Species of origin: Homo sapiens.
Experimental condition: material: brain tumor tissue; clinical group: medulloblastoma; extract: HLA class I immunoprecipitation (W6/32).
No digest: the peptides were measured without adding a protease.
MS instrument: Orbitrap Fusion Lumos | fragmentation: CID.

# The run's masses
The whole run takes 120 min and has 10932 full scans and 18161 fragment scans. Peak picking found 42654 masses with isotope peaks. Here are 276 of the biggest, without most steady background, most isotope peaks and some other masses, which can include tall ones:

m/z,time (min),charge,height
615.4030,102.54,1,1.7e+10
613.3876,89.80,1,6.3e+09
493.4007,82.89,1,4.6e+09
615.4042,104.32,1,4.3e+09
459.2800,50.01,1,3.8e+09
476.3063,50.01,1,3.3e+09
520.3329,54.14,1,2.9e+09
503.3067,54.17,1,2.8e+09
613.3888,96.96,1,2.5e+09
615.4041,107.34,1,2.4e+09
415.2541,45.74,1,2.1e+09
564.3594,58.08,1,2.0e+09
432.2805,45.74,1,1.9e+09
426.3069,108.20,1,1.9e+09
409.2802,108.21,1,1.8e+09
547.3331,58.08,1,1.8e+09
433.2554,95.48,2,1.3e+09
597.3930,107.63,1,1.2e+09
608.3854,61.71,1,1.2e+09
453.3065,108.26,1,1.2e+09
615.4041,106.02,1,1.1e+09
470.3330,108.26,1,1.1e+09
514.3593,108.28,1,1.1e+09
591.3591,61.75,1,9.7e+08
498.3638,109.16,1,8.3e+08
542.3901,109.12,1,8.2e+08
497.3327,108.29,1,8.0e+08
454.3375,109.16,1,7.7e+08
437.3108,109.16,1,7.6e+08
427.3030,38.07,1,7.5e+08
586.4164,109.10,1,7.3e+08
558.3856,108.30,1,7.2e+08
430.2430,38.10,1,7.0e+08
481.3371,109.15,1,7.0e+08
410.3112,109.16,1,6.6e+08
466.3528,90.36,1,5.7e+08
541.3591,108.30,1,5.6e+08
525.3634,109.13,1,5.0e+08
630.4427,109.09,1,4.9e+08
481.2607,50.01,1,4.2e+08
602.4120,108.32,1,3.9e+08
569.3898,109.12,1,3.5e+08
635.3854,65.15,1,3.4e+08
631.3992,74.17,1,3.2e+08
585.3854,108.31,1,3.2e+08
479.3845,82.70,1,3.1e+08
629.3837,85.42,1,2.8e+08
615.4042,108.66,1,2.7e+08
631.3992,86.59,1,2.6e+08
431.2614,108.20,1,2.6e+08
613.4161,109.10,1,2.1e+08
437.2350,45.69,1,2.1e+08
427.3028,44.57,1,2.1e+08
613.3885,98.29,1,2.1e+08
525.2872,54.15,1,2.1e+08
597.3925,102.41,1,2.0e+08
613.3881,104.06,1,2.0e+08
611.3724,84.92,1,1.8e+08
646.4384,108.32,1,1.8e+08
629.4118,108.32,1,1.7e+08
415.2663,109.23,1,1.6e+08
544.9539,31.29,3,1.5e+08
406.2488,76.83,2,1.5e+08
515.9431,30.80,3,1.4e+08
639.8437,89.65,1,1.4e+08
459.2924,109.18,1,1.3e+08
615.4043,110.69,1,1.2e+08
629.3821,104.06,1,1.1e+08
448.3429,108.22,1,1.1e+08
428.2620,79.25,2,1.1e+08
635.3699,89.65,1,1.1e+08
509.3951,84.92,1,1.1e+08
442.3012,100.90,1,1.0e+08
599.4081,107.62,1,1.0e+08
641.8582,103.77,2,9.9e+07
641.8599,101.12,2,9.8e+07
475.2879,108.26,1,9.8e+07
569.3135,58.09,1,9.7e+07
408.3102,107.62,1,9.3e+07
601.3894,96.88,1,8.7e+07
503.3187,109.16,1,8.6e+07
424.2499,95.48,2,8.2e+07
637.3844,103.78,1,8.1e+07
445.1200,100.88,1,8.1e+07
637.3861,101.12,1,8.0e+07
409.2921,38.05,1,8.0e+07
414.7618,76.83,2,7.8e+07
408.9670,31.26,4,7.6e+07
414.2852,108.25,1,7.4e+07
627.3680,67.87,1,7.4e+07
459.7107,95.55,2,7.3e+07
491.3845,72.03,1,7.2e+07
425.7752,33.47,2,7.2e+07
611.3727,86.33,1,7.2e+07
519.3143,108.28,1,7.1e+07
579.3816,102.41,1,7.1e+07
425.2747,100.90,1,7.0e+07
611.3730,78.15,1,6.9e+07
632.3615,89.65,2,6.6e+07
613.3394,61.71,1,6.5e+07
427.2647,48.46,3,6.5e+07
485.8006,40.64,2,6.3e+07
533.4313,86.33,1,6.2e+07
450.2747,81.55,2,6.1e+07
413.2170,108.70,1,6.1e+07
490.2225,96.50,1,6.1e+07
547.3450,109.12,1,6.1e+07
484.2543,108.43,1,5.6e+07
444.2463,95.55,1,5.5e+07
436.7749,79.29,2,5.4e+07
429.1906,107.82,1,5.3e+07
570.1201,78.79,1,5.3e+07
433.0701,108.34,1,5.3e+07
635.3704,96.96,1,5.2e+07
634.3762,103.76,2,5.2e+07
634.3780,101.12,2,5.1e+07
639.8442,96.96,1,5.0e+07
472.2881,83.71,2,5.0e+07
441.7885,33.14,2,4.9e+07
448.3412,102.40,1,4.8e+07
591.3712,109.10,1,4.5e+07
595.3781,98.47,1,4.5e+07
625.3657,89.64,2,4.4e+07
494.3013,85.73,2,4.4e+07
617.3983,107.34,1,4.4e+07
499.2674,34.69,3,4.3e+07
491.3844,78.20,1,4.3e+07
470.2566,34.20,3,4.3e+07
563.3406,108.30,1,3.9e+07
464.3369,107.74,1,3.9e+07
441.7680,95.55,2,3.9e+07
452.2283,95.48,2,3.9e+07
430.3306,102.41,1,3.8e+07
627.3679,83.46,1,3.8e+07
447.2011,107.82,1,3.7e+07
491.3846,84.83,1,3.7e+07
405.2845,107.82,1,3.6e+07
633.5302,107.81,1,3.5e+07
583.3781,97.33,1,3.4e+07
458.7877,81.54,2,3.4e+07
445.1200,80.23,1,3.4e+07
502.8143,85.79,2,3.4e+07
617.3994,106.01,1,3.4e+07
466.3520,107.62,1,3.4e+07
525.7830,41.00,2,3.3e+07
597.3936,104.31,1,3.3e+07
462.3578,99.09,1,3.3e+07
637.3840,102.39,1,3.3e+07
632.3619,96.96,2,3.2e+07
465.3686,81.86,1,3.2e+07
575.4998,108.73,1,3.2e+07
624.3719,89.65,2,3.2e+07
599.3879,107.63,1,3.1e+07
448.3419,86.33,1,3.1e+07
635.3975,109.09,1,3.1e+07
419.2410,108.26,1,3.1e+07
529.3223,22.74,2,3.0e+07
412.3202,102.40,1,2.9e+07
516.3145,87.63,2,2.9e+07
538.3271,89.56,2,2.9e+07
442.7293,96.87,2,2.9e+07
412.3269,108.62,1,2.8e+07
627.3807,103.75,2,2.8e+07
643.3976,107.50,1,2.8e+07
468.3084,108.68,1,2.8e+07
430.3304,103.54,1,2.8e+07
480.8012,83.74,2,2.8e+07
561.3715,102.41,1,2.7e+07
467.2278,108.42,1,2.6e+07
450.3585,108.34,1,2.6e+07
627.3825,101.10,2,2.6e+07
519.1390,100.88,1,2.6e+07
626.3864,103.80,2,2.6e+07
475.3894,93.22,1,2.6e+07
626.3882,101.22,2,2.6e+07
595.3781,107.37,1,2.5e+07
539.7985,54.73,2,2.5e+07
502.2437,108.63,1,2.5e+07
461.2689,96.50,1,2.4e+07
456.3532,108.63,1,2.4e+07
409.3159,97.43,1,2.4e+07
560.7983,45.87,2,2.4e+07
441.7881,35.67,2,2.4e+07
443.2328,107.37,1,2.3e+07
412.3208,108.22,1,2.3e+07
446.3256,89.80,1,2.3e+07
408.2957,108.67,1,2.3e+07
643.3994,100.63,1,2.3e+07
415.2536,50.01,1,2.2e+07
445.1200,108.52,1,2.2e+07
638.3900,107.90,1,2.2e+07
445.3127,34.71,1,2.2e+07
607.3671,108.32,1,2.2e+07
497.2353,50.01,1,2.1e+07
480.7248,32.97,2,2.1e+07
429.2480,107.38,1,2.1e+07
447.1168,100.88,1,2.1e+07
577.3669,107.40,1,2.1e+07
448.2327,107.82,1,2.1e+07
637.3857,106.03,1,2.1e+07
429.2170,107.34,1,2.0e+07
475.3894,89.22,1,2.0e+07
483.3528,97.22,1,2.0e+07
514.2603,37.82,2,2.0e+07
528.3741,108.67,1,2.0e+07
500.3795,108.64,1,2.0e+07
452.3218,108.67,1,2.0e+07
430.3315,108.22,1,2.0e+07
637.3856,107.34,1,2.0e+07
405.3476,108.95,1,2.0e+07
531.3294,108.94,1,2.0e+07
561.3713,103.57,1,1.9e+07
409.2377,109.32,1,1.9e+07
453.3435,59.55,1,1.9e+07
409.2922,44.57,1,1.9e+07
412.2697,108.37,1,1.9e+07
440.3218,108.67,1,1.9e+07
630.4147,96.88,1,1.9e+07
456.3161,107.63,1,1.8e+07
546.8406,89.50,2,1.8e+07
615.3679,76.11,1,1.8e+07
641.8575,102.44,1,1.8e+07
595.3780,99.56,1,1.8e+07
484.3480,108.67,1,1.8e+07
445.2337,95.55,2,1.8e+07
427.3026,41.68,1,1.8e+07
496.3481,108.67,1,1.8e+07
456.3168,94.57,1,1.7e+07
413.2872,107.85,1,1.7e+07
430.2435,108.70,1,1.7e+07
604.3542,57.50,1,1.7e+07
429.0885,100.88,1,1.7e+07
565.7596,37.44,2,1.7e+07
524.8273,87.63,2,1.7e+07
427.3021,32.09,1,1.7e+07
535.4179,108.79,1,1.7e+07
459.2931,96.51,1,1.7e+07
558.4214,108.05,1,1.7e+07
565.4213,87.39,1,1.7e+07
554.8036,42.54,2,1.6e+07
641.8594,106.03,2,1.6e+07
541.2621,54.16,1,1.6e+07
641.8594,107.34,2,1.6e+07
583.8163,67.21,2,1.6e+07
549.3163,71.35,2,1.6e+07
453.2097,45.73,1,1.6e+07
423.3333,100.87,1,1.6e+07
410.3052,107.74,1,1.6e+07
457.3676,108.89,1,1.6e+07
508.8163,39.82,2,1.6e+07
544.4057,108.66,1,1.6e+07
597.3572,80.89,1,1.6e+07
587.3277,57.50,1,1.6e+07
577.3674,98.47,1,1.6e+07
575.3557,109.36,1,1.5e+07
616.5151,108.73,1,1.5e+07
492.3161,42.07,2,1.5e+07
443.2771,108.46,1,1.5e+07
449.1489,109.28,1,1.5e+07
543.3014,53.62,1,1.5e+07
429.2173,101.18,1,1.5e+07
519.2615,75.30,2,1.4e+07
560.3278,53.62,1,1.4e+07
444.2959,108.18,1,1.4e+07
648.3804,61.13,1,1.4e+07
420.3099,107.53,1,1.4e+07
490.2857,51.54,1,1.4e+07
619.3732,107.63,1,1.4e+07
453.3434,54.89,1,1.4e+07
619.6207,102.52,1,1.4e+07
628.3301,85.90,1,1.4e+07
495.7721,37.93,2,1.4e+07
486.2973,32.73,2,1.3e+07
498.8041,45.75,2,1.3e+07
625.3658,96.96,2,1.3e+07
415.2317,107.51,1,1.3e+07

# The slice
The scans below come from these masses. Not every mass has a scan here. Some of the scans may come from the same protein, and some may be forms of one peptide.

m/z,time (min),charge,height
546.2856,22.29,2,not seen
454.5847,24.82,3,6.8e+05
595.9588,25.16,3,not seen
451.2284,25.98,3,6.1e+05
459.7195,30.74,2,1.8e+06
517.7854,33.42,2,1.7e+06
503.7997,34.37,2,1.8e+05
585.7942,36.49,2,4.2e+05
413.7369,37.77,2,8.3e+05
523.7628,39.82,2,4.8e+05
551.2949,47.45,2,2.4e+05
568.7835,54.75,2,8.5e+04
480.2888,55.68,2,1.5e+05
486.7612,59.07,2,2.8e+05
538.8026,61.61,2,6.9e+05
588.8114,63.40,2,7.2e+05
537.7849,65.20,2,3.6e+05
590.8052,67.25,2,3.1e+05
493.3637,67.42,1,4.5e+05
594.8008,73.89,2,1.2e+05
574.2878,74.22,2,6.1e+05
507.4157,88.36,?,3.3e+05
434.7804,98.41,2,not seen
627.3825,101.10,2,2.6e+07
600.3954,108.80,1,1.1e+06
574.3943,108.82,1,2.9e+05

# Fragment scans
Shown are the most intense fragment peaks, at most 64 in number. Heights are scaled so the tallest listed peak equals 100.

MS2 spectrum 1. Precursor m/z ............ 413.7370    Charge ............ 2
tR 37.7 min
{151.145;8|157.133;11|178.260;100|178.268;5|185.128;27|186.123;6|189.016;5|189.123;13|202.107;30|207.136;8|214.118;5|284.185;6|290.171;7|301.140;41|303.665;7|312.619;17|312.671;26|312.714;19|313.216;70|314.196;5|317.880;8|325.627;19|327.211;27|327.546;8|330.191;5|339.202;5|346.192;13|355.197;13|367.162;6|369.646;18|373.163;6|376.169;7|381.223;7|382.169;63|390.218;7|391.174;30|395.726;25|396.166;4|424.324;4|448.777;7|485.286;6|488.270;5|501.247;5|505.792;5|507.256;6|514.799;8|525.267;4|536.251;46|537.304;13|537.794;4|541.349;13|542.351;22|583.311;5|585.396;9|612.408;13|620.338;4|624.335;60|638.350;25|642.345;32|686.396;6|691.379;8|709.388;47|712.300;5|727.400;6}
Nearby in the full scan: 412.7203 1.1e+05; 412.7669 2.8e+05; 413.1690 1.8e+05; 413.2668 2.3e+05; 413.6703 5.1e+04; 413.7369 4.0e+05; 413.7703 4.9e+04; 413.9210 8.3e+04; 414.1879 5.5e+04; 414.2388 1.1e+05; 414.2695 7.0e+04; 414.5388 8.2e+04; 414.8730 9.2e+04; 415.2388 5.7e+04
Peptide call: IAPGPTTAV (near certain)
Peaks accounted for: 157.133 a2 | 185.128 b2 | 189.123 y2 | 290.171 y3 | 339.202 b4 | 488.270 y5 | 525.267 int. PGPTTA | 537.304 b6 | 620.338 b7-H2O | 624.335 y7-H2O | 638.350 b7 | 642.345 y7 | 691.379 b8-H2O | 709.388 b8

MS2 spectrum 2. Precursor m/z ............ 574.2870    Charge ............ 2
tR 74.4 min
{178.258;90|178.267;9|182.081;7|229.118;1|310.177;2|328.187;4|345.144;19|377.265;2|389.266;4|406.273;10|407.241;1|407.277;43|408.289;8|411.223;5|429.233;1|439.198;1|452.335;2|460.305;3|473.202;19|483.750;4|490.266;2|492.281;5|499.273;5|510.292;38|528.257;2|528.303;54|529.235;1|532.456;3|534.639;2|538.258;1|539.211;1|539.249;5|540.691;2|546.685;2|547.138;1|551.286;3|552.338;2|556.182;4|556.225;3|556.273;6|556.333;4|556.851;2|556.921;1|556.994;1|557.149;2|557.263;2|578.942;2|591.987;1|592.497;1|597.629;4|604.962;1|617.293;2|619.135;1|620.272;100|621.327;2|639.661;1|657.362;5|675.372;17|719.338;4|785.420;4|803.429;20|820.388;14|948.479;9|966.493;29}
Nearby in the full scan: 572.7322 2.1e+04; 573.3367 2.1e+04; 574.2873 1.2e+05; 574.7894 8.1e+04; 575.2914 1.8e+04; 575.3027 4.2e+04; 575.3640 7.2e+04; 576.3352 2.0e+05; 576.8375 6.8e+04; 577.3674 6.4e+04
Peptide call: EVVTVFQYY (near certain)
Peaks accounted for: 182.081 y1 | 229.118 b2 | 310.177 b3-H2O | 328.187 b3 | 345.144 y2 | 411.223 b4-H2O | 429.233 b4 | 439.198 int. FQY | 473.202 y3 | 510.292 b5-H2O | 528.303 b5 | 620.272 y4 | 657.362 b6-H2O | 675.372 b6 | 719.338 y5 | 785.420 b7-H2O | 803.429 b7 | 820.388 y6 | 948.479 b8-H2O | 966.493 b8

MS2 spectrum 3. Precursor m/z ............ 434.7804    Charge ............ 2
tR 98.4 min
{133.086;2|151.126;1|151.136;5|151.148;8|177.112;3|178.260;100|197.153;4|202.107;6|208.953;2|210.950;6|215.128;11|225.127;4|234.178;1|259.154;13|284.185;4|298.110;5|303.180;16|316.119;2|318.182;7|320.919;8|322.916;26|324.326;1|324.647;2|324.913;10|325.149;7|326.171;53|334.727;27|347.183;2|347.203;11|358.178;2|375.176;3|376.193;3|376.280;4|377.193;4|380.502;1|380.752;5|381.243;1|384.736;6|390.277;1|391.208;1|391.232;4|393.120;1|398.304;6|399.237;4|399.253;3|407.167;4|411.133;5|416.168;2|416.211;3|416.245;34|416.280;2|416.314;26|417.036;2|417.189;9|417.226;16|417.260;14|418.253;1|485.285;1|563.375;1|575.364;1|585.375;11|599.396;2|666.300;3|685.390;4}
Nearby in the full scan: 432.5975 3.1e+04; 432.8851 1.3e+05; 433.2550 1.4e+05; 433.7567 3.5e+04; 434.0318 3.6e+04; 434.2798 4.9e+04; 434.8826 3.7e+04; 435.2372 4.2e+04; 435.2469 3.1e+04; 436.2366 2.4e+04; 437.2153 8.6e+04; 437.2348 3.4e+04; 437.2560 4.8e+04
Peptide call: unknown

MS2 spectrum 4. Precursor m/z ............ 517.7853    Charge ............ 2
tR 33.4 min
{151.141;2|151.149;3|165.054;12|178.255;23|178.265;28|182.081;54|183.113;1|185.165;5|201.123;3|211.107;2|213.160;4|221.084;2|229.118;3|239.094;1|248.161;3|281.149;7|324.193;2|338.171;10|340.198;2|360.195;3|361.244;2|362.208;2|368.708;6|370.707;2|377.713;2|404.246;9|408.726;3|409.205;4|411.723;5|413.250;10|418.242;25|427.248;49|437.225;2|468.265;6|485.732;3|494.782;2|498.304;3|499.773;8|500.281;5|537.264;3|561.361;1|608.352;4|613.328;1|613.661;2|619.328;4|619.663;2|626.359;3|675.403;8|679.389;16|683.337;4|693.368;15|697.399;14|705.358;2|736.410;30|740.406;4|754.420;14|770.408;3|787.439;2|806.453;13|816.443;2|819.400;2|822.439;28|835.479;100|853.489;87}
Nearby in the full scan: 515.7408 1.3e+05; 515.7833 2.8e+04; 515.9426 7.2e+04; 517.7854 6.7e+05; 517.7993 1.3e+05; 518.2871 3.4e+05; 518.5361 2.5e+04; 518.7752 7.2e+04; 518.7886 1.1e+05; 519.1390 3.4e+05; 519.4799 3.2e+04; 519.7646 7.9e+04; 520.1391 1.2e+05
Peptide call: EVIRQAGVY (near certain)
Peaks accounted for: 182.081 y1 | 185.165 int. VI-CO | 201.123 a2 | 211.107 b2-H2O | 213.160 int. VI | 229.118 b2 | 281.149 y2 | 324.193 b3-H2O | 338.171 y3 | 340.198 b6-H2O(2+) | 368.708 b7-H2O(2+) | 377.713 b7(2+) | 409.205 y4 | 418.242 b8-H2O(2+) | 427.248 b8(2+) | 498.304 b4 | 537.264 y5 | 608.352 b5-H2O | 626.359 b5 | 679.389 b6-H2O | 693.368 y6 | 697.399 b6 | 736.410 b7-H2O | 754.420 b7 | 806.453 y7 | 835.479 b8-H2O | 853.489 b8

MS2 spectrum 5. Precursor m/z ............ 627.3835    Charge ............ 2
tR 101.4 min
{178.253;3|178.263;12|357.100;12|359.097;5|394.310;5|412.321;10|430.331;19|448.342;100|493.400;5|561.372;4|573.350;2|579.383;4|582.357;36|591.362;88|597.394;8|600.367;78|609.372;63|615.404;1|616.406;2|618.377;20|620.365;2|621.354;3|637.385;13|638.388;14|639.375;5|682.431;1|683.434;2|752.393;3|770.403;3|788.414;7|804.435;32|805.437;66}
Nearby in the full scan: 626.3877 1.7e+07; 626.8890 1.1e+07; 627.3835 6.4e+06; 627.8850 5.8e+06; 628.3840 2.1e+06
Peptide call: none found

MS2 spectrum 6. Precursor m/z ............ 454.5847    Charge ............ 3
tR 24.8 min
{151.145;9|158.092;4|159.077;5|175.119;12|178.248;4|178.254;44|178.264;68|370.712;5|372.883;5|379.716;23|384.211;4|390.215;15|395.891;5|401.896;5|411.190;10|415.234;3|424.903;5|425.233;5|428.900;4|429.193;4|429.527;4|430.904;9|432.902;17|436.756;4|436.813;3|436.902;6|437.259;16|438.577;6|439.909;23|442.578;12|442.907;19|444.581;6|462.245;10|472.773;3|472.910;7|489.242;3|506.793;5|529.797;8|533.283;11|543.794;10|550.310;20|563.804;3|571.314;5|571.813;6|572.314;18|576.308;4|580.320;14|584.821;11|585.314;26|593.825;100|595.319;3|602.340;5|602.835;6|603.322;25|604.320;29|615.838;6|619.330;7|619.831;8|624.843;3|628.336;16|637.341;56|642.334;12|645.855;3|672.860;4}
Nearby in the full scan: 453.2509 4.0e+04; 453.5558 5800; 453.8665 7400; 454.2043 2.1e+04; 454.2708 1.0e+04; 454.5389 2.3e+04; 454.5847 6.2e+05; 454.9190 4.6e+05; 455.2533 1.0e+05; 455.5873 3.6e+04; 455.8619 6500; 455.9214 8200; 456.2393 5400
Peptide call: ASSSRIRAAWTR (near certain)
Peaks accounted for: 158.092 y1-NH3 | 159.077 b2 | 175.119 y1 | 370.712 b7-H2O(2+) | 372.883 y9(3+) | 379.716 b7(2+) | 401.896 y10(3+) | 415.234 b8(2+) | 430.904 y11(3+) | 437.259 y7(2+) | 462.245 y3 | 489.242 b5 | 506.793 y8-NH3(2+) | 533.283 y4 | 543.794 b10(2+) | 550.310 y9-NH3(2+) | 585.314 b11-H2O(2+) | 593.825 y10-NH3(2+) | 602.340 y10(2+) | 604.320 y5 | 637.341 y11-NH3(2+) | 645.855 y11(2+)

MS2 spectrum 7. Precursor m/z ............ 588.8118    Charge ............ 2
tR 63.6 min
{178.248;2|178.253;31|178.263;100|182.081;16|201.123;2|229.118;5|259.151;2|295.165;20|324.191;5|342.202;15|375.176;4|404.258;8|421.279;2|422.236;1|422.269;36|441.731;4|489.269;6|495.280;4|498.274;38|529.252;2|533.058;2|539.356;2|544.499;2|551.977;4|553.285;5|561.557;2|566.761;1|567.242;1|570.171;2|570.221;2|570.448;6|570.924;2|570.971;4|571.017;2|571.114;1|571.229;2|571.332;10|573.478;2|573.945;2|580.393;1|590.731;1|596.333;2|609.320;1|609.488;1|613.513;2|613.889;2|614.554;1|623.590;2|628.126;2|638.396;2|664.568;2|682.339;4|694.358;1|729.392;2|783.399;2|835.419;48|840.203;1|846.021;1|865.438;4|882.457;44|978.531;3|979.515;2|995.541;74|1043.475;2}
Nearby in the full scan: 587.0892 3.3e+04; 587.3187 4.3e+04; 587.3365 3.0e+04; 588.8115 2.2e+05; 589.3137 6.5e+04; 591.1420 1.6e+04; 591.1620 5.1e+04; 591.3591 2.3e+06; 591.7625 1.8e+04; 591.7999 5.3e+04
Peptide call: EVIPENTVIY (near certain)
Peaks accounted for: 182.081 y1 | 201.123 a2 | 229.118 b2 | 295.165 y2 | 324.191 b3-H2O | 342.202 b3 | 495.280 y4 | 609.320 y5 | 682.339 b6 | 835.419 y7 | 865.438 b8-NH3 | 882.457 b8 | 995.541 b9

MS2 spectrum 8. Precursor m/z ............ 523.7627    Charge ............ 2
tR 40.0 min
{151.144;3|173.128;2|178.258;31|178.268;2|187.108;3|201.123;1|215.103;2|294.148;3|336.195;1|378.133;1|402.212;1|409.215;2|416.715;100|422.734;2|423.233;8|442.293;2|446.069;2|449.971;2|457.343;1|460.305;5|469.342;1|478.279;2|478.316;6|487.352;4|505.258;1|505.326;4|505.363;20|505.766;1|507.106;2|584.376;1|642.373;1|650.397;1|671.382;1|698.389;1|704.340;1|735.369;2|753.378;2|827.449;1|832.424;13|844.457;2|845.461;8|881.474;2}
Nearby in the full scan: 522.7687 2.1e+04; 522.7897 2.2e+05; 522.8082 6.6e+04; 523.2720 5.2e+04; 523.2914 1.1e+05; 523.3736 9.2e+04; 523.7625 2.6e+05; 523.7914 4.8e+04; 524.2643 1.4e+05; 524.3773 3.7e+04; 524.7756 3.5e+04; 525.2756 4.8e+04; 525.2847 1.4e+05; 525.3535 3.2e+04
Peptide call: VDPEALQKM[Oxidation] (near certain)
Peaks accounted for: 187.108 a2 | 215.103 b2 | 294.148 y2 | 416.715 y7(2+) | 735.369 y6 | 753.378 b7 | 832.424 y7 | 881.474 b8

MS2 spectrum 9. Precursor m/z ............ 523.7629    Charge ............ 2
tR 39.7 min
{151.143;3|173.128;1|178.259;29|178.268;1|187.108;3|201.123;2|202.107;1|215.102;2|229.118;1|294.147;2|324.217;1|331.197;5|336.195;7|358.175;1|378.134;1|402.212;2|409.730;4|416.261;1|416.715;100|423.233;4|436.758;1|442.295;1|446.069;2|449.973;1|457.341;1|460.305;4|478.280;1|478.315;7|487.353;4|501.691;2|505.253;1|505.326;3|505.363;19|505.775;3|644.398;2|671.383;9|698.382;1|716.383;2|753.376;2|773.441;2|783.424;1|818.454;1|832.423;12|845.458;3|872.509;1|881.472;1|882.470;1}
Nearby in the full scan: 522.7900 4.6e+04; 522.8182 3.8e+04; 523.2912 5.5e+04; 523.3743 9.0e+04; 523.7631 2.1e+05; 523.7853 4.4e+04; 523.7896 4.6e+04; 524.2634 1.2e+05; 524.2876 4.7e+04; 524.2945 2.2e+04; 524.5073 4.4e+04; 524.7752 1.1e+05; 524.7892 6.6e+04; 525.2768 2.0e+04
Same precursor as scan 8 and at about the same time. The peaks in common include that scan's b2, b7, b8, y2, y7 and y7(2+).
Peptide call: VDPEALQKM[Oxidation] (very likely)
Peaks accounted for: 187.108 a2 | 215.102 b2 | 294.147 y2 | 416.715 y7(2+) | 753.376 b7 | 832.423 y7 | 881.472 b8

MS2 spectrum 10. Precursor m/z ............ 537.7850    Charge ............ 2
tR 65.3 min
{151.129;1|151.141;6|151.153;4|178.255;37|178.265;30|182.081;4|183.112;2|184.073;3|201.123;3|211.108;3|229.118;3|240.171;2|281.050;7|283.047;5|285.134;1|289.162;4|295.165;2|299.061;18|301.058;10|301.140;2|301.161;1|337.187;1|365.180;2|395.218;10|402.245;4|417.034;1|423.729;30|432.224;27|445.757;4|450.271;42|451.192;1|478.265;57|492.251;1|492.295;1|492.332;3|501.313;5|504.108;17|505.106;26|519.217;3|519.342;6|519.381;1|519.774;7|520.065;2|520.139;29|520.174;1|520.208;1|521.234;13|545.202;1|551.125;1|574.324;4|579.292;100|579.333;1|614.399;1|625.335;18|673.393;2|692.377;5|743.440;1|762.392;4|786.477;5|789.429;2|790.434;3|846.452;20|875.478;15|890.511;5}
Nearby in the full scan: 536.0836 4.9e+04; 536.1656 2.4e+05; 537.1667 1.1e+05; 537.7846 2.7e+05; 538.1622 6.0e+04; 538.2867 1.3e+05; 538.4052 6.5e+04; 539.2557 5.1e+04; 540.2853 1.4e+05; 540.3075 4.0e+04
Peptide call: EVGPIFHLY (near certain)
Peaks accounted for: 182.081 y1 | 201.123 a2 | 211.108 b2-H2O | 229.118 b2 | 285.134 int. FH | 295.165 y2 | 365.180 b4-H2O | 395.218 y6(2+) | 423.729 y7(2+) | 432.224 y3 | 478.265 b5-H2O | 579.292 y4 | 625.335 b6-H2O | 692.377 y5 | 762.392 b7-H2O | 789.429 y6 | 846.452 y7 | 875.478 b8-H2O
Probable second peptide in the scan: AIFEIVLNR, 2+, precursor 537.82. Ions: 289.162 y2 | 402.245 y3 | 501.313 y4 | 574.324 b5 | 614.399 y5 | 673.393 b6 | 743.440 y6 | 786.477 b7 | 890.511 y7

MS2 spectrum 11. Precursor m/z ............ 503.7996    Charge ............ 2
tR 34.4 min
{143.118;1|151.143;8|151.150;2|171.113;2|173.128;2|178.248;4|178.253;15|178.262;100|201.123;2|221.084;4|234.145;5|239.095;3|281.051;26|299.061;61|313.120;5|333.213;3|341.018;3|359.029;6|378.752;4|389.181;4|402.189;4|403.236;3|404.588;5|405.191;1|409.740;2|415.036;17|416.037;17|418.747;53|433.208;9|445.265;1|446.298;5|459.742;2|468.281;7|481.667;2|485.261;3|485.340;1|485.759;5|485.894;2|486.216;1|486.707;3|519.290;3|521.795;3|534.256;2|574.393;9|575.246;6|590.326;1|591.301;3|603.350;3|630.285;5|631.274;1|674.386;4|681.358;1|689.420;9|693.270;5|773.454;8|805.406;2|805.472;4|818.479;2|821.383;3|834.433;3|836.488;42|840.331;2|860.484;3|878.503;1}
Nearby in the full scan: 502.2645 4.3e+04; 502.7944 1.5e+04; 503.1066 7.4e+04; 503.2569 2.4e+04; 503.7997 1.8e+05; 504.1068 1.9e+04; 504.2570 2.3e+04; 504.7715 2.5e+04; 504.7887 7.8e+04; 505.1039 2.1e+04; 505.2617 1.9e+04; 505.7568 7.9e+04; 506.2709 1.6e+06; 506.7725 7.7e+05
Peptide call: AVFDKIVSK (near certain)
Peaks accounted for: 143.118 a2 | 171.113 b2 | 234.145 y2 | 333.213 y3 | 409.740 y7-H2O(2+) | 418.747 y7(2+) | 433.208 b4 | 446.298 y4 | 468.281 y8(2+) | 574.393 y5 | 674.386 b6 | 689.420 y6 | 773.454 b7 | 818.479 y7-H2O | 836.488 y7 | 860.484 b8

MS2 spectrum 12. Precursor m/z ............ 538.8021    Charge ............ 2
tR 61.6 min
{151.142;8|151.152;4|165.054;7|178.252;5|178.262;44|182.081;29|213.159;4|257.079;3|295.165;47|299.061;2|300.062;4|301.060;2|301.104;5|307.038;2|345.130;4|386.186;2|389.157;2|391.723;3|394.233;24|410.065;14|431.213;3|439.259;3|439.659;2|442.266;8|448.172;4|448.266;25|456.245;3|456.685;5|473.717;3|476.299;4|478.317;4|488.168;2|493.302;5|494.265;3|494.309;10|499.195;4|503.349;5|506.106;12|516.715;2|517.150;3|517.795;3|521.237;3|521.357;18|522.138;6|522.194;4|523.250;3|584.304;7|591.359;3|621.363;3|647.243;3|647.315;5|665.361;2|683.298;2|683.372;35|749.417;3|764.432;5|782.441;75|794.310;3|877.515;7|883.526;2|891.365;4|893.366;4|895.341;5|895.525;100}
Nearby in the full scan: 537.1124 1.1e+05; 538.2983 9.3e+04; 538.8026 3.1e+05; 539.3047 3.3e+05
Peptide call: EVVQQVVLY (near certain)
Peaks accounted for: 182.081 y1 | 213.159 int. VL | 295.165 y2 | 394.233 y3 | 456.245 b4 | 493.302 y4 | 584.304 b5 | 621.363 y5 | 665.361 b6-H2O | 683.372 b6 | 749.417 y6 | 764.432 b7-H2O | 782.441 b7 | 877.515 b8-H2O | 895.525 b8

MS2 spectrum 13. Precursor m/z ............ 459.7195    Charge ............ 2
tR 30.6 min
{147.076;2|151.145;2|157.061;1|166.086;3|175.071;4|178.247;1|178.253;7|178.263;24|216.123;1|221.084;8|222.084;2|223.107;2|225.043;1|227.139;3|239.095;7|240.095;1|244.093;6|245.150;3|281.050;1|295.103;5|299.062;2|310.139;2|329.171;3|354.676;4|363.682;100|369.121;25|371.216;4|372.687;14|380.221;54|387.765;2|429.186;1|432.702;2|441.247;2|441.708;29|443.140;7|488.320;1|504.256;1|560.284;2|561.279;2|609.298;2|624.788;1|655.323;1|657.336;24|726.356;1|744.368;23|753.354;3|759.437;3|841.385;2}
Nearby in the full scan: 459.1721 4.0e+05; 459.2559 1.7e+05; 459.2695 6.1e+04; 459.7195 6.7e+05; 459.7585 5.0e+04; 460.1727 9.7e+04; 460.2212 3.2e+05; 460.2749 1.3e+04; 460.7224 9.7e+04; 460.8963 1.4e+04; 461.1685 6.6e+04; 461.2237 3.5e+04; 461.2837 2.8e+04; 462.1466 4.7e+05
Peptide call: SSSPIHSGF (near certain)
Peaks accounted for: 147.076 a2 | 157.061 b2-H2O | 166.086 y1 | 175.071 b2 | 223.107 y2 | 244.093 b3-H2O | 310.139 y3 | 329.171 y6(2+) | 363.682 y7-H2O(2+) | 372.687 y7(2+) | 429.186 y4-H2O | 560.284 y5 | 609.298 b6 | 657.336 y6 | 726.356 y7-H2O | 744.368 y7 | 753.354 b8

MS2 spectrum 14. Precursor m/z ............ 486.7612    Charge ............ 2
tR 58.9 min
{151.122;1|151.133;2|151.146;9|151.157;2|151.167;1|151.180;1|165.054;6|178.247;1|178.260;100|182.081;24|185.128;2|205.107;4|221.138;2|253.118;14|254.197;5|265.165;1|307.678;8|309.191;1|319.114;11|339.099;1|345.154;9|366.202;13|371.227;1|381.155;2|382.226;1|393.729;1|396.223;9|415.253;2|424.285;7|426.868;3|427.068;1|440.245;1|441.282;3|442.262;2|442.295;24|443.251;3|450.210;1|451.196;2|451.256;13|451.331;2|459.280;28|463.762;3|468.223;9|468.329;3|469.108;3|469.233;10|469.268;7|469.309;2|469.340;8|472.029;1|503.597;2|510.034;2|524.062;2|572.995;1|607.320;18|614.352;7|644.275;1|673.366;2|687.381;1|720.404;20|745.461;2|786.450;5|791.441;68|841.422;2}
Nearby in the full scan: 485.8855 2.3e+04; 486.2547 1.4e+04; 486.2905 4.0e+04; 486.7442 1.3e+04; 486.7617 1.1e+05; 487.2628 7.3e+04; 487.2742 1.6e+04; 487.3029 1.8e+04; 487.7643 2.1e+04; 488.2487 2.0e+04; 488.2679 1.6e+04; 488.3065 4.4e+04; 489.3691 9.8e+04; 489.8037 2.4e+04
Peptide call: DAVHAILAY (near certain)
Peaks accounted for: 182.081 y1 | 253.118 y2 | 366.202 y3 | 393.729 y7(2+) | 396.223 b8(2+) | 607.320 b6 | 687.381 y6 | 720.404 b7 | 786.450 y7 | 791.441 b8

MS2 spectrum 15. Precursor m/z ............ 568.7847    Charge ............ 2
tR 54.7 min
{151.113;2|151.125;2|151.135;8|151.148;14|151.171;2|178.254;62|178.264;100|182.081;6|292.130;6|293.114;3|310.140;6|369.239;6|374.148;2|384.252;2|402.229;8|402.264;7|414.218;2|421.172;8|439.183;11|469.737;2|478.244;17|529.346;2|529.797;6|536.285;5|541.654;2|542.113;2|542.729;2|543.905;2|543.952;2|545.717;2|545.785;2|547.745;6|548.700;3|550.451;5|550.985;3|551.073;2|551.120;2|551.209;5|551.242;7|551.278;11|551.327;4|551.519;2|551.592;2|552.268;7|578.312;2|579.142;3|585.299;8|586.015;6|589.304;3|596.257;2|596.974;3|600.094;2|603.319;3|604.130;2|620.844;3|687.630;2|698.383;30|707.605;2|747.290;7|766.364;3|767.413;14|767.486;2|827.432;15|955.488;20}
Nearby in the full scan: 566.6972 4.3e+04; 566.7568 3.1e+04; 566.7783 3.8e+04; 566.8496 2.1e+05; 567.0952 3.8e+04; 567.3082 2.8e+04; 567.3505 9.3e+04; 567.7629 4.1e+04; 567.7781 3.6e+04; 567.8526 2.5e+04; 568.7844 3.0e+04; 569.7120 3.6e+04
Peptide call: DVRDVIEQY (near certain)
Peaks accounted for: 182.081 y1 | 292.130 y2-H2O | 293.114 y2-NH3 | 310.140 y2 | 414.218 b7(2+) | 421.172 y3-H2O | 439.183 y3 | 469.737 b8-NH3(2+) | 478.244 b8(2+) | 552.268 y4 | 585.299 b5 | 698.383 b6 | 766.364 y6 | 827.432 b7 | 955.488 b8

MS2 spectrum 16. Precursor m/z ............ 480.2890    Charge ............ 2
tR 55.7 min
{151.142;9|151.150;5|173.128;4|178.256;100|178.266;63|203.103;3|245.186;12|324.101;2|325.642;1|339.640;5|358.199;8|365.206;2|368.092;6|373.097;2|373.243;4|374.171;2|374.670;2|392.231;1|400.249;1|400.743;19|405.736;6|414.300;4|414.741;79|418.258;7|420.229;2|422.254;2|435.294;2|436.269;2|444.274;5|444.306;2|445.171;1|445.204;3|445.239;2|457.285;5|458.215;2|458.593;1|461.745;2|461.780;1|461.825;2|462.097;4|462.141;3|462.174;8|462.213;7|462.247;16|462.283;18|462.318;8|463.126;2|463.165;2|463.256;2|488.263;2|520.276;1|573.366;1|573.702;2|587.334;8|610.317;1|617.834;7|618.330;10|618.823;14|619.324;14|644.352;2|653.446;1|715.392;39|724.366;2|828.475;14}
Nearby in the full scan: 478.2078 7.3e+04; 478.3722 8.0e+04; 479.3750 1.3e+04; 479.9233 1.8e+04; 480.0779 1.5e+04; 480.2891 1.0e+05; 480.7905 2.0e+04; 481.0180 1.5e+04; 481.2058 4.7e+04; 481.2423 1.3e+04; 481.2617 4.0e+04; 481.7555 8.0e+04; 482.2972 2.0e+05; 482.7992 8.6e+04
Peptide call: M[Oxidation]RLAVGALL (very likely)
Peaks accounted for: 245.186 y2 | 358.199 b7(2+) | 373.243 y4 | 405.736 b8-H2O(2+) | 414.741 b8(2+) | 488.263 b4 | 587.334 b5 | 644.352 b6 | 715.392 b7 | 828.475 b8

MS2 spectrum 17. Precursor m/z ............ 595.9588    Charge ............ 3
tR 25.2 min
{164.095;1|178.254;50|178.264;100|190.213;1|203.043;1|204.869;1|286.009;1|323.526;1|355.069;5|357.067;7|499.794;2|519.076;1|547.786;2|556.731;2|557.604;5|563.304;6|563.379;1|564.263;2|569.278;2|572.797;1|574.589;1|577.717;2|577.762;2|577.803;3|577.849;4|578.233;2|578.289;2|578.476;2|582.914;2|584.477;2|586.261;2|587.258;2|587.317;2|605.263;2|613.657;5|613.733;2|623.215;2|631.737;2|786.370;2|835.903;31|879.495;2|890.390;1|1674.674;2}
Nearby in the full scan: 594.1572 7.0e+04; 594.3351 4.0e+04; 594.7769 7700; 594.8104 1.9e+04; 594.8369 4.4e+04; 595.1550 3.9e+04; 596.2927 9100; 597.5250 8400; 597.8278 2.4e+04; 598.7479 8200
Peptide call: not identified

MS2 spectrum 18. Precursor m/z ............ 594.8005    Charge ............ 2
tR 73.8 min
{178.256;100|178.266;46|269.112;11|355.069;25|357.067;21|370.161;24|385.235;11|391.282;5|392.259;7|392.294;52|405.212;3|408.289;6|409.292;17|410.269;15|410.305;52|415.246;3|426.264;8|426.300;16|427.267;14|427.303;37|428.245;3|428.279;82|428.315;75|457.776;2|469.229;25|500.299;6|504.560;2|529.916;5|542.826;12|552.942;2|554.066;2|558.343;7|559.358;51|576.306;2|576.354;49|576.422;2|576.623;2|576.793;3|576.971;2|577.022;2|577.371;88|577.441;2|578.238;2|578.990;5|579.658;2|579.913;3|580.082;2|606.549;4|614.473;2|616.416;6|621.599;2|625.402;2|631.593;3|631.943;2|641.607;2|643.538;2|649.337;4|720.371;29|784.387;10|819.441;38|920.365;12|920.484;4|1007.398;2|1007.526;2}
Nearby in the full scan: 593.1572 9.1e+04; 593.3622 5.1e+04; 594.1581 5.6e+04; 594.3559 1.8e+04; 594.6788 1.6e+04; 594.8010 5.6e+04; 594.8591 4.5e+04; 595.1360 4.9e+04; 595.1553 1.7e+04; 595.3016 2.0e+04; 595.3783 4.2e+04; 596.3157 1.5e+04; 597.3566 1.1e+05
Peptide call: LQYPFAVTSY (very likely)
Peaks accounted for: 269.112 y2 | 370.161 y3 | 405.212 b3 | 469.229 y4 | 649.337 b5 | 720.371 b6 | 784.387 y7 | 819.441 b7 | 920.484 b8 | 1007.526 b9

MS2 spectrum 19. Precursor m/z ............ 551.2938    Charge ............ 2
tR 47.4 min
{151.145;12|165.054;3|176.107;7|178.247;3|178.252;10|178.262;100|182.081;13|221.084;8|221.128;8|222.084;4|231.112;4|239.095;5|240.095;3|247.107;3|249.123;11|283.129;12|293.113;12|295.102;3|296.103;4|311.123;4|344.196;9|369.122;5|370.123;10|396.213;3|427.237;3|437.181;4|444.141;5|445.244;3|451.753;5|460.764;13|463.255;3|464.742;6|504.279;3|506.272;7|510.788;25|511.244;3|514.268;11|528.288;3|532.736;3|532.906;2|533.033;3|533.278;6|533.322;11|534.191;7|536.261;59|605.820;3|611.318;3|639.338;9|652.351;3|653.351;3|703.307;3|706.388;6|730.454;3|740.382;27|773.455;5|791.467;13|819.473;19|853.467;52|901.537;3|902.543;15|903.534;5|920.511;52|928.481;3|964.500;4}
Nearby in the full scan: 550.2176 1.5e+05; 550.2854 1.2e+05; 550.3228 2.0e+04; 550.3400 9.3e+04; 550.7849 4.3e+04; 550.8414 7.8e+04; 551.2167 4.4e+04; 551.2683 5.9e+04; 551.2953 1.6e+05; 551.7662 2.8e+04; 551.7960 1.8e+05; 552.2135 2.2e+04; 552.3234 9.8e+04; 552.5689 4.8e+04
Peptide call: FTITKTVEY (near certain)
Peaks accounted for: 182.081 y1 | 221.128 a2 | 231.112 b2-H2O | 249.123 b2 | 293.113 y2-H2O | 311.123 y2 | 344.196 b3-H2O | 427.237 y7(2+) | 445.244 b4-H2O | 451.753 b8-H2O(2+) | 463.255 b4 | 511.244 y4 | 639.338 y5 | 740.382 y6 | 773.455 b7-H2O | 791.467 b7 | 853.467 y7 | 920.511 b8

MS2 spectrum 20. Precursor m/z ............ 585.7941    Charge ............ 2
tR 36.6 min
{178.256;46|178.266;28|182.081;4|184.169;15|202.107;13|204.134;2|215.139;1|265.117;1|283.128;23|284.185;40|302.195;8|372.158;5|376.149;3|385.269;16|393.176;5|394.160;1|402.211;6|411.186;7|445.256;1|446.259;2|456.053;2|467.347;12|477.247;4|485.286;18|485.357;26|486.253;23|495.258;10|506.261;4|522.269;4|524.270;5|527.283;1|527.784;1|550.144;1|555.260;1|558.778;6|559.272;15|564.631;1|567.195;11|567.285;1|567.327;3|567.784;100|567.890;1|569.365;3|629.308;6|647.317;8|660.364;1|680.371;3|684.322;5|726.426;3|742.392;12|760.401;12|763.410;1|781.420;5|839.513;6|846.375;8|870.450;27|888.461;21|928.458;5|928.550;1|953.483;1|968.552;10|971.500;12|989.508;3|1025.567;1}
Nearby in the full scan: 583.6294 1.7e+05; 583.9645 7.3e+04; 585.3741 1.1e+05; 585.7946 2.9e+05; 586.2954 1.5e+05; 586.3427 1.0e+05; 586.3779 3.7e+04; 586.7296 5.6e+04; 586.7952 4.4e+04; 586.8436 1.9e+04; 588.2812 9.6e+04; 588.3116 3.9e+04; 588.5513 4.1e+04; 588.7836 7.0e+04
Peptide call: EIM[Oxidation]TRIQTY (near certain)
Peaks accounted for: 182.081 y1 | 215.139 a2 | 265.117 y2-H2O | 283.128 y2 | 372.158 b3-H2O | 393.176 y3-H2O | 394.160 y3-NH3 | 411.186 y3 | 486.253 b8-H2O(2+) | 495.258 b8(2+) | 506.261 y4-H2O | 524.270 y4 | 629.308 b5-H2O | 647.317 b5 | 680.371 y5 | 742.392 b6-H2O | 760.401 b6 | 763.410 y6-H2O | 781.420 y6 | 870.450 b7-H2O | 888.461 b7 | 928.458 y7 | 971.500 b8-H2O | 989.508 b8

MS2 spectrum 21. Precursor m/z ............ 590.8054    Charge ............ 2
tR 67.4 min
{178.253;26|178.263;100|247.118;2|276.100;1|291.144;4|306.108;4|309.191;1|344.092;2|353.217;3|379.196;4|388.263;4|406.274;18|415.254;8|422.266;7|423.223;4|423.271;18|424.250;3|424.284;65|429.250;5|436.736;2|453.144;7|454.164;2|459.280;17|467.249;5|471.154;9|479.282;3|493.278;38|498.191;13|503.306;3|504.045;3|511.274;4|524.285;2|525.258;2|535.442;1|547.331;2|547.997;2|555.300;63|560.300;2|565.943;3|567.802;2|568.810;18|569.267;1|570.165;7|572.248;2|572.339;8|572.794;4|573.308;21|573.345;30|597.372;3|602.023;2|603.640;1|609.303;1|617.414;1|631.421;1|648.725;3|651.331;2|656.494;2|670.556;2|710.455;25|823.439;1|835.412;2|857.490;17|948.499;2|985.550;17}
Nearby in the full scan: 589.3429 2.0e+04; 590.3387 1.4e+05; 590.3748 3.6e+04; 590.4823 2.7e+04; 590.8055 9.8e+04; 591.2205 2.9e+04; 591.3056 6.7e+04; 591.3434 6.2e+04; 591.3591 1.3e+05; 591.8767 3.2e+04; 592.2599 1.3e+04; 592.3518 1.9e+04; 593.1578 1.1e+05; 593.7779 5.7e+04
Peptide call: unidentified

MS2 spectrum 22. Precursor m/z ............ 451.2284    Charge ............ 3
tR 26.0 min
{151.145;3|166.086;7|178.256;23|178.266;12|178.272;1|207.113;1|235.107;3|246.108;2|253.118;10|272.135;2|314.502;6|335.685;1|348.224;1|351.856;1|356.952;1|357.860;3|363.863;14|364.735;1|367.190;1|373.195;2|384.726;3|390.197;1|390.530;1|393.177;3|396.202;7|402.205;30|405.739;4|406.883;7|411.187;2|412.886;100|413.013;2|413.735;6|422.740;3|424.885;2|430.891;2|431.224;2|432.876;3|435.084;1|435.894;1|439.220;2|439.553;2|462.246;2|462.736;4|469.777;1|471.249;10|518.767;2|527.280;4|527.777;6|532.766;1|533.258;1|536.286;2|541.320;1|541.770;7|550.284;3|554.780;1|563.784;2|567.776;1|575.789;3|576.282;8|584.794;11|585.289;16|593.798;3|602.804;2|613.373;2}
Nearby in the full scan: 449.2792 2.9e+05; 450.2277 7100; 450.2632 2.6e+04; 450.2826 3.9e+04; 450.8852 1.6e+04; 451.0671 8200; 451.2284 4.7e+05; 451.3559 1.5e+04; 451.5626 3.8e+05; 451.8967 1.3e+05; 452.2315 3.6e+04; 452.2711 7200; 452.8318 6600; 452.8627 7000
Peptide call: DLRRERDSASF (near certain)
Peaks accounted for: 166.086 y1 | 235.107 y2-H2O | 246.108 int. SAS | 253.118 y2 | 335.685 b5(2+) | 393.177 y4-H2O | 411.187 y4 | 412.886 y10(3+) | 413.735 b6(2+) | 462.246 b7-H2O(2+) | 462.736 b7-NH3(2+) | 471.249 b7(2+) | 541.320 b4 | 541.770 b9-NH3(2+) | 550.284 b9(2+) | 584.794 b10-H2O(2+) | 585.289 b10-NH3(2+) | 593.798 b10(2+)

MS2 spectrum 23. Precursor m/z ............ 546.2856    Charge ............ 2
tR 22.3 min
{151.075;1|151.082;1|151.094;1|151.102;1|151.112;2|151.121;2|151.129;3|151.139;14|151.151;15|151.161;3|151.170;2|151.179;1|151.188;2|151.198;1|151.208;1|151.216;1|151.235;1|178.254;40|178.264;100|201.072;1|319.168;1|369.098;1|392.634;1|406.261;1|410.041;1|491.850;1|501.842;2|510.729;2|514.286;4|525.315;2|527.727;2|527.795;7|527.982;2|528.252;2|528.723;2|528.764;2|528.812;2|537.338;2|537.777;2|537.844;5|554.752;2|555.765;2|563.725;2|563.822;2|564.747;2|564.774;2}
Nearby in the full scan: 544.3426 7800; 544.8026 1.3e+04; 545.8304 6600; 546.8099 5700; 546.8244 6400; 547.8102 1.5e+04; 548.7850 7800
Peptide call: unknown

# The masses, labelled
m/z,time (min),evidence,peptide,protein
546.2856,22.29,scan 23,unknown,-
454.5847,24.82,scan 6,ASSSRIRAAWTR,NID1
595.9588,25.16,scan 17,unknown,-
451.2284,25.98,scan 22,DLRRERDSASF,ACOX1
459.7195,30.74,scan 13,SSSPIHSGF,ANK2
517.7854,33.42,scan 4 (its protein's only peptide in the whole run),EVIRQAGVY,NT5C3A (rests on one peptide)
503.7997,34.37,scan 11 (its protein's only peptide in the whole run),AVFDKIVSK,SCG3 (rests on one peptide)
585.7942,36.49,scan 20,EIM[Oxidation]TRIQTY,IFIH1
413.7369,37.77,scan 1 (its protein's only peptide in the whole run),IAPGPTTAV,WLS (rests on one peptide)
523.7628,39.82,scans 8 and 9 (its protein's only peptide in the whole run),VDPEALQKM[Oxidation],SPMIP6 (rests on one peptide)
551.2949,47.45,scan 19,FTITKTVEY,RPS6KA3
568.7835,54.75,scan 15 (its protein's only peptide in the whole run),DVRDVIEQY,KCNQ1 (rests on one peptide)
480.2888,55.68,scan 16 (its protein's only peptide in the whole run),M[Oxidation]RLAVGALL,TF (rests on one peptide)
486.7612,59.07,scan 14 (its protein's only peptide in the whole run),DAVHAILAY,C3orf38 (rests on one peptide)
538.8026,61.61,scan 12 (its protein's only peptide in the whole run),EVVQQVVLY,FERRY3 (rests on one peptide)
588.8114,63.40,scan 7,EVIPENTVIY,DCTN6
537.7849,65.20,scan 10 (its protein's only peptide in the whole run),EVGPIFHLY,FGD5 (rests on one peptide)
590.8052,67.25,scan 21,unknown,-
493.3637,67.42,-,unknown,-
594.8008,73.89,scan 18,LQYPFAVTSY,NID1
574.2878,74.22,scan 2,EVVTVFQYY,RIPOR2
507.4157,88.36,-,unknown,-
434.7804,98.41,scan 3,unknown,-
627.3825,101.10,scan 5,unknown,-
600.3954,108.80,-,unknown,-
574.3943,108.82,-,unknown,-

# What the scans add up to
- Scans 6 and 18: 2 peptides of Nidogen-1 (NID1, P14543). These scans cover residues 3-14 and 1150-1159 of its 1247 residues.